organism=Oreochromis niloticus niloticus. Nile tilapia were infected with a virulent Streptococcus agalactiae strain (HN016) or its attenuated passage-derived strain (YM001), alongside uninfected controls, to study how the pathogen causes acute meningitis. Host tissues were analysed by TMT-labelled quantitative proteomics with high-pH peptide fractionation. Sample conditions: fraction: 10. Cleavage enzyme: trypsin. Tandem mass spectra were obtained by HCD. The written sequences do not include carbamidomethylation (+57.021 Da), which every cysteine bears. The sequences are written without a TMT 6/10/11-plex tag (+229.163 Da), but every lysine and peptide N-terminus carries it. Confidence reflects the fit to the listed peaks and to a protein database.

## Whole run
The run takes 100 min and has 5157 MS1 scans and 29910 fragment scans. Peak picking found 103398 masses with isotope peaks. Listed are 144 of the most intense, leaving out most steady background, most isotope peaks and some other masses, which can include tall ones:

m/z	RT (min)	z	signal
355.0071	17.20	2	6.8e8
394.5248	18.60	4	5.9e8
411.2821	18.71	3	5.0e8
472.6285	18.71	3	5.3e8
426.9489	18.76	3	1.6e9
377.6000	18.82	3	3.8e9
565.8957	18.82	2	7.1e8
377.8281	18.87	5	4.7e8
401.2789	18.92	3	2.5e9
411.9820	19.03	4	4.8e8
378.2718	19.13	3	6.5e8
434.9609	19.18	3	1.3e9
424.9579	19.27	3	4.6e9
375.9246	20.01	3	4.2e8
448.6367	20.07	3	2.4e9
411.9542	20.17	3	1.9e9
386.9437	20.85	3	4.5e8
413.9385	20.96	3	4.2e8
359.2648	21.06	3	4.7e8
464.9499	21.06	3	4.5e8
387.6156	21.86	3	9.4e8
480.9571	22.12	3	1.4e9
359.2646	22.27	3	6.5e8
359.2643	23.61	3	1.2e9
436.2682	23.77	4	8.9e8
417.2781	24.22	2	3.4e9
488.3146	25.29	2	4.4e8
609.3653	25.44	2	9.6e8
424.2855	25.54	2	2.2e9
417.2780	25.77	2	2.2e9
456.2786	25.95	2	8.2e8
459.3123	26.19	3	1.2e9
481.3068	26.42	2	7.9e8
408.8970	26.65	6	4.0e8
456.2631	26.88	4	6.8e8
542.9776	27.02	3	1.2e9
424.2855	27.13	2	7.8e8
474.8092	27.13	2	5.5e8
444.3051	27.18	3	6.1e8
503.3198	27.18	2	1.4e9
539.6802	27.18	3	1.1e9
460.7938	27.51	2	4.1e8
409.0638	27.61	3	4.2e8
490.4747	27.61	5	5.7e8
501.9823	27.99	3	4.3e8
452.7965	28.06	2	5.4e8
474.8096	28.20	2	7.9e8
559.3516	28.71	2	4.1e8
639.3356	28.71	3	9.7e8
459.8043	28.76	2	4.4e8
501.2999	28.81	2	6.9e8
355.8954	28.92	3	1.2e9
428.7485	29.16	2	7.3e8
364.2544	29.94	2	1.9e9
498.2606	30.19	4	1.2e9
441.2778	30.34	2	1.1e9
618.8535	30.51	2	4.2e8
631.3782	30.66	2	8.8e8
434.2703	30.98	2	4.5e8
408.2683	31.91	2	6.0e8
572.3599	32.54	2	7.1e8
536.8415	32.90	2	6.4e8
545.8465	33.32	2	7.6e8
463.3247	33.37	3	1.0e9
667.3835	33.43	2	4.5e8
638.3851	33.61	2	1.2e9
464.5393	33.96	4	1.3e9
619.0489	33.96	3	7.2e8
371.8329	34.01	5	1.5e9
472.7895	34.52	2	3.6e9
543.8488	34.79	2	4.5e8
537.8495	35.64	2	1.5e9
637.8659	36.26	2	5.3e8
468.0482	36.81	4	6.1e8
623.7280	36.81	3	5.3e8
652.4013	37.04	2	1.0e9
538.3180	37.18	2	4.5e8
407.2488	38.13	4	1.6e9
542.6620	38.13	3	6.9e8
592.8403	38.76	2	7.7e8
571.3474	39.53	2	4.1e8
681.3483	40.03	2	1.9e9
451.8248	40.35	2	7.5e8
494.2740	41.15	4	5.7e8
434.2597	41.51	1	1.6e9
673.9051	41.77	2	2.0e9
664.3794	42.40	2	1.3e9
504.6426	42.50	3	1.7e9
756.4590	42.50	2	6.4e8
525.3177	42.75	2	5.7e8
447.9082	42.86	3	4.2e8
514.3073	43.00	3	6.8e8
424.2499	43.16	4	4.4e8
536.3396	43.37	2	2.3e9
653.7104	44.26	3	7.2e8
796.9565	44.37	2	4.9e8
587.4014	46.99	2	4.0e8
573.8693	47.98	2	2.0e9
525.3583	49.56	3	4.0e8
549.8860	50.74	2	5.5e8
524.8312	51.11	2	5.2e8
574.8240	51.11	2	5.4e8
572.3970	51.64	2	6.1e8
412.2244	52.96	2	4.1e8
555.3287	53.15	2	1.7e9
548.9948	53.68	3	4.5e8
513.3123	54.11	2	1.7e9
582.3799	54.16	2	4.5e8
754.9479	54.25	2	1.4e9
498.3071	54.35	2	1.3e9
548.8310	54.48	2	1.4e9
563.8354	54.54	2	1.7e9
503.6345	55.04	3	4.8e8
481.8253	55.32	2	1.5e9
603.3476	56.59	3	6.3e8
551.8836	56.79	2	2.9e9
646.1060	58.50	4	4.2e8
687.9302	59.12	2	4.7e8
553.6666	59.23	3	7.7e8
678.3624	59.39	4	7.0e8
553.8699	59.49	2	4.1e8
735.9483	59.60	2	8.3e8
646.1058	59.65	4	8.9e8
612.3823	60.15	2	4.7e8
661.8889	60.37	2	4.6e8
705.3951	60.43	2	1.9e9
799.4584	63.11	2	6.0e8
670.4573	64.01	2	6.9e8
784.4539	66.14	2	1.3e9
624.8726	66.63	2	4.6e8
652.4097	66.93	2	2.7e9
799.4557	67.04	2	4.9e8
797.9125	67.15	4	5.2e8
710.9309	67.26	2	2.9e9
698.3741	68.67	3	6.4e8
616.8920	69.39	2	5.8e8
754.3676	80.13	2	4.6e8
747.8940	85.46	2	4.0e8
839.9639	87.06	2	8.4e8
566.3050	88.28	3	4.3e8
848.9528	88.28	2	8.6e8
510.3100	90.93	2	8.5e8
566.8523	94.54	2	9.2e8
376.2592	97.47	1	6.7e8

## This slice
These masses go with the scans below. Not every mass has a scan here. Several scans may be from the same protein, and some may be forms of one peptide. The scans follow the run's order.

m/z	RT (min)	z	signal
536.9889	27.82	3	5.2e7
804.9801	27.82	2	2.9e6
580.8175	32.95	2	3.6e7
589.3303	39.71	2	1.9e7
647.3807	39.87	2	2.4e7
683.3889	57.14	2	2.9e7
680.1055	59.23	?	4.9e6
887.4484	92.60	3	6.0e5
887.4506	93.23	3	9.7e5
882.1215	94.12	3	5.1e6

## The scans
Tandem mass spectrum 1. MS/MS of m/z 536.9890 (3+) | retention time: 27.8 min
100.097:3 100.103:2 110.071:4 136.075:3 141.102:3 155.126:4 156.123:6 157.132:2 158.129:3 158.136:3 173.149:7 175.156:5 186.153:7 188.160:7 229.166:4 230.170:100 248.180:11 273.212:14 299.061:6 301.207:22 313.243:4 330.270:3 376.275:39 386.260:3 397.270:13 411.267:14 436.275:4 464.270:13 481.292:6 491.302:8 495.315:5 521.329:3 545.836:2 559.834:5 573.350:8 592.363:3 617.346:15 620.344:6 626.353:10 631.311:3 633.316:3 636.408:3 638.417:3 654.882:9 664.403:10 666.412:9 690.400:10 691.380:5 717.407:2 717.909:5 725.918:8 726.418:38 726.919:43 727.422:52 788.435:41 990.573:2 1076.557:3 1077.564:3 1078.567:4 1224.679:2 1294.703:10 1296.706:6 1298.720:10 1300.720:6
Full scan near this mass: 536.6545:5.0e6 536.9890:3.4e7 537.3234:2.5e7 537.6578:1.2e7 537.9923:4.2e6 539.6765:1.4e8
Peptide matches:
  AYKPAEDK, 99%
Source protein: protein-glutamine gamma-glutamyltransferase (f13a1b, I3K585)
Assigned peaks: 136.08 [imm Y] | 230.17 [intact tag] | 273.21 [a1] | 301.21 [b1] | 376.28 [y1] | 411.27 [b3++] | 436.28 [a2] | 464.27 [b2] | 491.30 [y2] | 495.32 [b5++] | 559.83 [b6++] | 573.35 [y6++] | 617.35 [b7++] | 620.34 [y3] | 654.88 [y7++] | 691.38 [y4] | 788.44 [y5]

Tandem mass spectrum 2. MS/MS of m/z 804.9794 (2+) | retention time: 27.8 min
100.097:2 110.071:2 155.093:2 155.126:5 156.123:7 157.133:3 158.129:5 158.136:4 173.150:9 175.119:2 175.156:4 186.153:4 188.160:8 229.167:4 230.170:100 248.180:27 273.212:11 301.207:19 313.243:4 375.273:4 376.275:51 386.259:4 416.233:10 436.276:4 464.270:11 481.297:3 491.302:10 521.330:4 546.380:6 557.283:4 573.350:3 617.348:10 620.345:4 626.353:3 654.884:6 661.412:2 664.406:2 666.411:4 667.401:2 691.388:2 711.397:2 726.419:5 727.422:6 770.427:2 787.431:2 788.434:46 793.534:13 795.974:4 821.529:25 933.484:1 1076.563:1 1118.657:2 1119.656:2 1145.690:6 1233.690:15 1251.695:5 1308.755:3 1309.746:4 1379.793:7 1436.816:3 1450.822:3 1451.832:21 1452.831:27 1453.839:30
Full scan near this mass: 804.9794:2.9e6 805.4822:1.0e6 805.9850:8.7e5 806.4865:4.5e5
The same neutral mass as scan 1, in a different charge state and at about the same time. The peaks in common include scan 1's b7++, y1, y2, y3, y4, y5, y6++ and y7++.
Peptide matches:
  AYKPAEDK, 99%
Source protein: protein-glutamine gamma-glutamyltransferase (f13a1b, I3K585)
Assigned peaks: 230.17 [intact tag] | 273.21 [a1] | 301.21 [b1] | 376.28 [y1] | 436.28 [a2] | 464.27 [b2] | 491.30 [y2] | 521.33 [internal YK] | 573.35 [y6++] | 617.35 [b7++] | 620.35 [y3] | 654.88 [y7++] | 691.39 [y4] | 770.43 [y5-H2O] | 788.43 [y5] | 793.53 [a3] | 795.97 [p-H2O++] | 821.53 [b3] | 1118.66 [b6] | 1119.66 [b6 isotope] | 1145.69 [y6] | 1233.69 [b7] | 1308.76 [y7] | 1309.75 [y7 isotope]

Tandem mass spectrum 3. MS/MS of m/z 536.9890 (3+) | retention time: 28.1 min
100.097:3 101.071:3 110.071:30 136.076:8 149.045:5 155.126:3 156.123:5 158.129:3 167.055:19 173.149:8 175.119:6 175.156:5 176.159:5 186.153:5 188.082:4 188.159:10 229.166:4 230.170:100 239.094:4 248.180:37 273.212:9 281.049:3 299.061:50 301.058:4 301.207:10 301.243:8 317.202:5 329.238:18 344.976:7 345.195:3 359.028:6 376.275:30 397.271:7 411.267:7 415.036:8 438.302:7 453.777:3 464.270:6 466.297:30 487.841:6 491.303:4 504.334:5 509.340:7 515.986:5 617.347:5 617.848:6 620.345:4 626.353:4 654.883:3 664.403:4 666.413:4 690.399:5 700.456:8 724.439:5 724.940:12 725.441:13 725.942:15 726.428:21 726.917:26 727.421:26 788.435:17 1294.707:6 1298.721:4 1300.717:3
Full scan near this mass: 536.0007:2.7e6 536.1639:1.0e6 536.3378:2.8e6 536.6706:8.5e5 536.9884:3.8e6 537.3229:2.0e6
Same precursor as scan 1 and at about the same time. Recurring here: that scan's b2, b3++, b7++, y1, y2, y3, y5 and y7++.
Peptide matches:
  AYKPAEDK, 90%
Source protein: protein-glutamine gamma-glutamyltransferase (f13a1b, I3K585)
Assigned peaks: 136.08 [imm Y] | 230.17 [intact tag] | 273.21 [a1] | 301.21 [b1] | 376.28 [y1] | 411.27 [b3++] | 464.27 [b2] | 491.30 [y2] | 617.35 [b7++] | 617.85 [b7++ isotope] | 620.35 [y3] | 654.88 [y7++] | 788.44 [y5]

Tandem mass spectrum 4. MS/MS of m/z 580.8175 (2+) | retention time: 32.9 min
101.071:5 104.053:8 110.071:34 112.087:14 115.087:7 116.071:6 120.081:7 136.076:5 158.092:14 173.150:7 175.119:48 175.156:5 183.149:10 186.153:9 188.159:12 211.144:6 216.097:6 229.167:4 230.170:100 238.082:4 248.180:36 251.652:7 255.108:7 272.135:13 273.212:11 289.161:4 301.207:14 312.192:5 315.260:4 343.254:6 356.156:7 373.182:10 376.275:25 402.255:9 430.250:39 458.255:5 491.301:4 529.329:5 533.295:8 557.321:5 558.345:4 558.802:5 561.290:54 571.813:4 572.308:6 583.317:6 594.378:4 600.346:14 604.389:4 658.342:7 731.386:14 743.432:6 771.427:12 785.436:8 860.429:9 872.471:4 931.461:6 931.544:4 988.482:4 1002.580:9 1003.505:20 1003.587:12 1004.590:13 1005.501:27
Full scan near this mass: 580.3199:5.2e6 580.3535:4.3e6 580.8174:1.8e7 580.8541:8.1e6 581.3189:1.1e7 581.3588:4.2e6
Peptide matches:
  AEMPITNR, 99%
Source protein: protein-glutamine gamma-glutamyltransferase (f13a1b, I3K585)
Assigned peaks: 104.05 [imm M] | 112.09 [imm R-NH3] | 158.09 [y1-NH3] | 175.12 [y1] | 230.17 [intact tag] | 272.14 [y2-NH3] | 273.21 [a1] | 289.16 [y2] | 301.21 [b1] | 312.19 [internal PIT] | 373.18 [y3-NH3] | 402.26 [a2] | 430.25 [b2] | 533.30 [a3] | 561.29 [b3] | 571.81 [p-H2O++] | 572.31 [p-NH3++] | 583.32 [y5-NH3] | 600.35 [y5] | 658.34 [b4] | 731.39 [y6] | 743.43 [a5] | 771.43 [b5] | 860.43 [y7] | 872.47 [b6]

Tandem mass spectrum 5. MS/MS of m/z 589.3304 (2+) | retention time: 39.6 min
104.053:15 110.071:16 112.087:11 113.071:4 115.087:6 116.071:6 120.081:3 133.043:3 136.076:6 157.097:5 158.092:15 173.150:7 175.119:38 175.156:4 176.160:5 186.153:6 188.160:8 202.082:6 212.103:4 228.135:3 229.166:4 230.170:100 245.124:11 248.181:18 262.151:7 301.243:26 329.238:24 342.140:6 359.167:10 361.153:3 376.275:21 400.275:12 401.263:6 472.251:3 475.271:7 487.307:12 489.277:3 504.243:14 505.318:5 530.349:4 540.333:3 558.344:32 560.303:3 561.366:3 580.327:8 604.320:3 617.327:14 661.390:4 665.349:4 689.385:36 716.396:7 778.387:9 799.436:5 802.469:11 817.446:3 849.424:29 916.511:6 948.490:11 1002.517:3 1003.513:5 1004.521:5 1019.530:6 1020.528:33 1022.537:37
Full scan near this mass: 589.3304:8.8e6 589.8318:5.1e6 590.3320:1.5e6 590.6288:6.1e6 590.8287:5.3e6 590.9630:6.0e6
Peptide matches:
  VASAMLNSR, 99%
Source protein: protein-glutamine gamma-glutamyltransferase (f13a1b, I3K585)
Assigned peaks: 104.05 [imm M] | 112.09 [imm R-NH3] | 158.09 [y1-NH3] | 175.12 [y1] | 202.08 [internal NS] | 228.14 [internal LN] | 230.17 [intact tag] | 245.12 [y2-NH3] | 262.15 [y2] | 301.24 [a1] | 329.24 [b1] | 359.17 [y3-NH3] | 361.15 [internal ASAM] | 400.28 [b2] | 472.25 [y4-NH3] | 487.31 [b3] | 489.28 [y4] | 530.35 [a4] | 540.33 [b4-H2O] | 558.34 [b4] | 580.33 [p-H2O++] | 661.39 [a5] | 689.39 [b5] | 778.39 [y7] | 802.47 [b6] | 849.42 [y8] | 916.51 [b7]

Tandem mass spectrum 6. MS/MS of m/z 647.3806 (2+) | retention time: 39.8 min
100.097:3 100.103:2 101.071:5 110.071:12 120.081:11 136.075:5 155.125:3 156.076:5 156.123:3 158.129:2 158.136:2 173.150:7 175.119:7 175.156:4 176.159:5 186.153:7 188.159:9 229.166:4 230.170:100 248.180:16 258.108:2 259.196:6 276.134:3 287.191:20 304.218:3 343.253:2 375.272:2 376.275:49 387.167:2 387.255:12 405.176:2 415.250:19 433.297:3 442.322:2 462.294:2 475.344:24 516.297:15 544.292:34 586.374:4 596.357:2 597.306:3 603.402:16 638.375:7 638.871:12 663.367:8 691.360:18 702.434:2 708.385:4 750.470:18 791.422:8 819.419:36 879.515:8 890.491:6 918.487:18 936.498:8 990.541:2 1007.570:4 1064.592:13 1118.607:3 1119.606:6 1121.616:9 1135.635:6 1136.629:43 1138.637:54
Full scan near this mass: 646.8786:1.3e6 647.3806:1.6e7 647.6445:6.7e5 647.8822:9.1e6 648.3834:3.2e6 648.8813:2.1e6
Peptide matches:
  GQEFQVK, 99%
Source protein: protein-glutamine gamma-glutamyltransferase (f13a1b, I3K585)
Assigned peaks: 101.07 [imm Q] | 120.08 [imm F] | 230.17 [intact tag] | 258.11 [internal QE] | 259.20 [a1] | 276.13 [internal FQ] | 287.19 [b1] | 376.28 [y1] | 387.17 [internal QEF-H2O] | 387.26 [a2] | 405.18 [internal QEF] | 415.25 [b2] | 475.34 [y2] | 516.30 [a3] | 544.29 [b3] | 586.37 [y3-NH3] | 603.40 [y3] | 638.38 [p-H2O++] | 638.87 [p-NH3++] | 663.37 [a4] | 691.36 [b4] | 750.47 [y4] | 791.42 [a5] | 819.42 [b5] | 879.52 [y5] | 890.49 [a6] | 918.49 [b6] | 990.54 [y6-NH3] | 1007.57 [y6]

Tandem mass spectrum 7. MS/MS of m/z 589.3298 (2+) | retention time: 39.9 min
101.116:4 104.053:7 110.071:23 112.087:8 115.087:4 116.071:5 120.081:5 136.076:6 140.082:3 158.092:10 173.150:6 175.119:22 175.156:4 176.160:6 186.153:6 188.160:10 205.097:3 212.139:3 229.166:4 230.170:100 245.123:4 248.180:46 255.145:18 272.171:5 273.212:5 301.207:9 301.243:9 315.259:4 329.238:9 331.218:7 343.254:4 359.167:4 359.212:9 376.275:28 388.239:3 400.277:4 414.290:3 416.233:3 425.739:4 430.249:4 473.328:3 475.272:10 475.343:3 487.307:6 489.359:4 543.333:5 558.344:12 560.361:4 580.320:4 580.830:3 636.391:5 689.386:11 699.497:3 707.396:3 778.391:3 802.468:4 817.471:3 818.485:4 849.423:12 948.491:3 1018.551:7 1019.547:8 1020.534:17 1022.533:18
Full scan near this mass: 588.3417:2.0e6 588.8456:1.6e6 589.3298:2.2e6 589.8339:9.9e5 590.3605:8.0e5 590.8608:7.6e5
The same precursor as scan 5 and at about the same time. Recurring here: that scan's b2, b3, b4, b5, b6, y1, y7 and y8.
Peptide matches:
  VASAMLNSR, 99%
Source protein: protein-glutamine gamma-glutamyltransferase (f13a1b, I3K585)
Assigned peaks: 104.05 [imm M] | 112.09 [imm R-NH3] | 158.09 [y1-NH3] | 175.12 [y1] | 230.17 [intact tag] | 245.12 [y2-NH3] | 301.24 [a1] | 329.24 [b1] | 359.17 [y3-NH3] | 400.28 [b2] | 487.31 [b3] | 558.34 [b4] | 689.39 [b5] | 778.39 [y7] | 802.47 [b6] | 849.42 [y8]

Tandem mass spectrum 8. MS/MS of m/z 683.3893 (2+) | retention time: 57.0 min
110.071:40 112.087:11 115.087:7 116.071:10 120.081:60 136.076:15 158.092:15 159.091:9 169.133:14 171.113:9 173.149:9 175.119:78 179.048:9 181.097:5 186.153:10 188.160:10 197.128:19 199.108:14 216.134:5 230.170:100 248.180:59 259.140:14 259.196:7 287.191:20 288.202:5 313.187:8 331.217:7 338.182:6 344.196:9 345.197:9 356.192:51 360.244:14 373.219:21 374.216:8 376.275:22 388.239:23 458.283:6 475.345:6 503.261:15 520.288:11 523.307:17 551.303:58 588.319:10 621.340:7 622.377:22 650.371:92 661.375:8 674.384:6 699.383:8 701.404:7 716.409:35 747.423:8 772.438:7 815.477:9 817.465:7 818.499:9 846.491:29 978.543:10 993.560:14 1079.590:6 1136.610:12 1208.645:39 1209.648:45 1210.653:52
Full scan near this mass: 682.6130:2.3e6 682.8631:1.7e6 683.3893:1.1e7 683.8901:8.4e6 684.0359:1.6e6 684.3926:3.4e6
Peptide matches:
  GTYVPVFPTR, 99%
Source protein: protein-glutamine gamma-glutamyltransferase (f13a1b, I3K585)
Assigned peaks: 112.09 [imm R-NH3] | 120.08 [imm F] | 136.08 [imm Y] | 158.09 [y1-NH3] | 169.13 [internal VP-CO] | 171.11 [internal PT-CO] | 175.12 [y1] | 181.10 [internal PT-H2O] | 197.13 [internal VP] | 199.11 [internal PT] | 230.17 [intact tag] | 259.14 [y2-NH3] | 259.20 [a1] | 287.19 [b1] | 344.20 [internal PVF] | 356.19 [y3-NH3] | 360.24 [a2] | 373.22 [y3] | 388.24 [b2] | 503.26 [y4-NH3] | 520.29 [y4] | 523.31 [a3] | 551.30 [b3] | 622.38 [a4] | 650.37 [b4] | 674.38 [p-H2O++] | 699.38 [y6-NH3] | 716.41 [y6] | 747.42 [b5] | 815.48 [y7] | 818.50 [a6] | 846.49 [b6] | 978.54 [y8] | 993.56 [b7] | 1079.59 [y9]

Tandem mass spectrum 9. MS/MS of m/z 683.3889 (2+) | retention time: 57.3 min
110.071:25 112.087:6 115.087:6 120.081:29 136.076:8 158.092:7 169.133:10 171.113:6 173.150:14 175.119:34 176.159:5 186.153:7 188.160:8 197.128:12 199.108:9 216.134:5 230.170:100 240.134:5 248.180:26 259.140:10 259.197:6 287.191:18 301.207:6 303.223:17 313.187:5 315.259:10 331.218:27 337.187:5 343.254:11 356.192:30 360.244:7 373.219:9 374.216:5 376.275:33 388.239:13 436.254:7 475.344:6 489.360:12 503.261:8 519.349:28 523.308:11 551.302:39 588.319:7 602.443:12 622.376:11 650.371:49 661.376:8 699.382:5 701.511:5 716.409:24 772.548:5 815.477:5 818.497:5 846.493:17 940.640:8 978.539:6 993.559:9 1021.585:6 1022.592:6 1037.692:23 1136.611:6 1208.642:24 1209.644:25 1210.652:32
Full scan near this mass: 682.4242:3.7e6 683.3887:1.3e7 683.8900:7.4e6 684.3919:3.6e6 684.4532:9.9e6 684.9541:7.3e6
The same precursor as scan 8 and at about the same time. Recurring here: scan 8's b4, b6, b7, y1, y3, y6, y7 and y8.
Peptide matches:
  GTYVPVFPTR, 99%
Source protein: protein-glutamine gamma-glutamyltransferase (f13a1b, I3K585)
Assigned peaks: 112.09 [imm R-NH3] | 120.08 [imm F] | 136.08 [imm Y] | 158.09 [y1-NH3] | 175.12 [y1] | 230.17 [intact tag] | 259.14 [y2-NH3] | 259.20 [a1] | 287.19 [b1] | 356.19 [y3-NH3] | 360.24 [a2] | 373.22 [y3] | 388.24 [b2] | 503.26 [y4-NH3] | 523.31 [a3] | 551.30 [b3] | 622.38 [a4] | 650.37 [b4] | 699.38 [y6-NH3] | 716.41 [y6] | 815.48 [y7] | 818.50 [a6] | 846.49 [b6] | 978.54 [y8] | 993.56 [b7]

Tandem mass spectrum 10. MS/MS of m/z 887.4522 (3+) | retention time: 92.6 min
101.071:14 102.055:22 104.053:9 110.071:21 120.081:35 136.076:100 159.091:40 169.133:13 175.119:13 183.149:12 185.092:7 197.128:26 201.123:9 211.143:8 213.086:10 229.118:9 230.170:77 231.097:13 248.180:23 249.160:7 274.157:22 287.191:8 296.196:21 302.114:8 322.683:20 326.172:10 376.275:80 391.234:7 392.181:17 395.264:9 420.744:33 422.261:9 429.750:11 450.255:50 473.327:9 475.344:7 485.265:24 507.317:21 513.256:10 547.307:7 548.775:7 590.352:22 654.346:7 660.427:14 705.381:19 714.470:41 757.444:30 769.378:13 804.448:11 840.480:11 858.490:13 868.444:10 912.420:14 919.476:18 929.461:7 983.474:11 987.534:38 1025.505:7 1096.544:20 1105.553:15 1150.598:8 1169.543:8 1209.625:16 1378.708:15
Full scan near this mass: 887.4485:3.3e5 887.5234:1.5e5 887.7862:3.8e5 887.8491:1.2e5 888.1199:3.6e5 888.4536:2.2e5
Peptide matches:
  GYPPLTEYLDIWDVDM(ox)MK, 98%
Source protein: protein-glutamine gamma-glutamyltransferase (f13a1b, I3K585)
Assigned peaks: 102.06 [imm E] | 104.05 [imm M] | 136.08 [imm Y] | 159.09 [imm W] | 230.17 [intact tag] | 287.19 [b1] | 376.28 [y1] | 392.18 [internal YLD] | 422.26 [a2] | 450.26 [b2] | 507.32 [y2] | 547.31 [b3] | 590.35 [y3-CH4SO] | 654.35 [y3] | 705.38 [y4-CH4SO] | 757.44 [b5] | 769.38 [y4] | 804.45 [y5-CH4SO] | 840.48 [b6-H2O] | 858.49 [b6] | 868.44 [y5] | 919.48 [y6-CH4SO] | 983.47 [y6] | 987.53 [b7] | 1105.55 [y7-CH4SO] | 1150.60 [b8] | 1169.54 [y7] | 1378.71 [b10]

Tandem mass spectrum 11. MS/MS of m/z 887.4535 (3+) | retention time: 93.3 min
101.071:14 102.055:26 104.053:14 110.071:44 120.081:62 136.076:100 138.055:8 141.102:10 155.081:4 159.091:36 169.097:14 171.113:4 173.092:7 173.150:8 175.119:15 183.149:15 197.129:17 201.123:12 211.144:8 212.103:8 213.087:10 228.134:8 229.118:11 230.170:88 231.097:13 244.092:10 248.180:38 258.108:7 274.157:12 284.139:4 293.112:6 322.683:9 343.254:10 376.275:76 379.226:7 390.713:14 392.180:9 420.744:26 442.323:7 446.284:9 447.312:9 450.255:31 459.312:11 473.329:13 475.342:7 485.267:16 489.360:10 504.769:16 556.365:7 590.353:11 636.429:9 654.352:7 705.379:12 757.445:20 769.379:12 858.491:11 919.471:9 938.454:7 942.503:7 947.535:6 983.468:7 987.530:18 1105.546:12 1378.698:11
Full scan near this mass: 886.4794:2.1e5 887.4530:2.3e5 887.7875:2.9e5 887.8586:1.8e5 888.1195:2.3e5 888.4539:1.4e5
The same precursor as scan 10. A modification may sit on another residue here, which would move the fragments between the two sites. The peaks in common include scan 10's b5, b6, b7, b10, y1, y3, y4 and y6.
Peptide matches:
  GYPPLTEYLDIWDVDMM(ox)K, 50%
  GYPPLTEYLDIWDVDM(ox)MK, 45%
Same sequence; the site is what is uncertain.
Source protein: protein-glutamine gamma-glutamyltransferase (f13a1b, I3K585)
Assigned peaks (first sequence): 102.06 [imm E] | 104.05 [imm M] | 136.08 [imm Y] | 159.09 [imm W] | 230.17 [intact tag] | 376.28 [y1] | 392.18 [internal YLD] | 450.26 [b2] | 459.31 [y2-CH4SO] | 590.35 [y3-CH4SO] | 654.35 [y3] | 705.38 [y4-CH4SO] | 757.45 [b5] | 769.38 [y4] | 858.49 [b6] | 919.47 [y6-CH4SO] | 983.47 [y6] | 987.53 [b7] | 1105.55 [y7-CH4SO] | 1378.70 [b10]

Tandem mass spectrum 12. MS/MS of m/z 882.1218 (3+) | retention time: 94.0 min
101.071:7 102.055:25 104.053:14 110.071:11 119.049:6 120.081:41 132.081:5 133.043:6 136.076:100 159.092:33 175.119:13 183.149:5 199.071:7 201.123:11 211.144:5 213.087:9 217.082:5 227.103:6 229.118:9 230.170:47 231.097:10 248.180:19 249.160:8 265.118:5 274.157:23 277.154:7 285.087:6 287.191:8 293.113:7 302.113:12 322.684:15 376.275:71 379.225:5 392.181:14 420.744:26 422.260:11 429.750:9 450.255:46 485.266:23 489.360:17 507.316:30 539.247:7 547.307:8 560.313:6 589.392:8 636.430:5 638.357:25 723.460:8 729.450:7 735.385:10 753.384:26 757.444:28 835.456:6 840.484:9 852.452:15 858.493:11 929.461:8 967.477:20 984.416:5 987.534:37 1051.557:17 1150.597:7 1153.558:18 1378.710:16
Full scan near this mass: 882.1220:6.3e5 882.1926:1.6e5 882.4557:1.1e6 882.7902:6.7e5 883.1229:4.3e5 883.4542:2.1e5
Against scan 10, the neutral mass is about 15.99 Da lighter. Recurring here: scan 10's b3, b5, b6, b7, b8, b10, y1 and y2. Shifted by that mass: scan 10's y3 to 638.36, y4 to 753.38, y5 to 852.45, y6 to 967.48, y7 to 1153.56.
Peptide matches:
  GYPPLTEYLDIWDVDMMK, 99%
Source protein: protein-glutamine gamma-glutamyltransferase (f13a1b, I3K585)
Assigned peaks: 102.06 [imm E] | 104.05 [imm M] | 136.08 [imm Y] | 159.09 [imm W] | 183.15 [internal PL-CO] | 201.12 [internal LD-CO] | 211.14 [internal PL] | 213.09 [internal TE-H2O] | 229.12 [internal LD] | 230.17 [intact tag] | 231.10 [internal TE] | 249.16 [internal YL-CO] | 265.12 [internal EY-CO] | 277.15 [internal YL] | 287.19 [b1] | 293.11 [internal EY] | 302.11 [internal WD] | 376.28 [y1] | 392.18 [internal YLD] | 422.26 [a2] | 450.26 [b2] | 507.32 [y2] | 547.31 [b3] | 638.36 [y3] | 729.45 [a5] | 753.38 [y4] | 757.44 [b5] | 840.48 [b6-H2O] | 852.45 [y5] | 858.49 [b6] | 967.48 [y6] | 987.53 [b7] | 1150.60 [b8] | 1153.56 [y7] | 1378.71 [b10]

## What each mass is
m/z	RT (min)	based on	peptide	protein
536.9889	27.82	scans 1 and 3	AYKPAEDK	f13a1b
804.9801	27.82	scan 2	AYKPAEDK	f13a1b
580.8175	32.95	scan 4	AEMPITNR	f13a1b
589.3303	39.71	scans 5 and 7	VASAMLNSR	f13a1b
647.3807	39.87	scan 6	GQEFQVK	f13a1b
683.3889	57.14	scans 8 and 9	GTYVPVFPTR	f13a1b
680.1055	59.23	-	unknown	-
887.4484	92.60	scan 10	GYPPLTEYLDIWDVDM(ox)MK	f13a1b
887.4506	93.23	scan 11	GYPPLTEYLDIWDVDMM(ox)K (site uncertain)	f13a1b
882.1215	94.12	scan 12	GYPPLTEYLDIWDVDMMK	f13a1b

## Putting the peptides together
- Scans 1, 2, 3, 4, 5, 6, 7, 8, 9, 10, 11 and 12: 6 peptides of protein-glutamine gamma-glutamyltransferase (f13a1b, I3K585). These scans cover residues 57-74, 99-105, 111-118, 134-143, 264-271 and 280-288 of its 739 residues.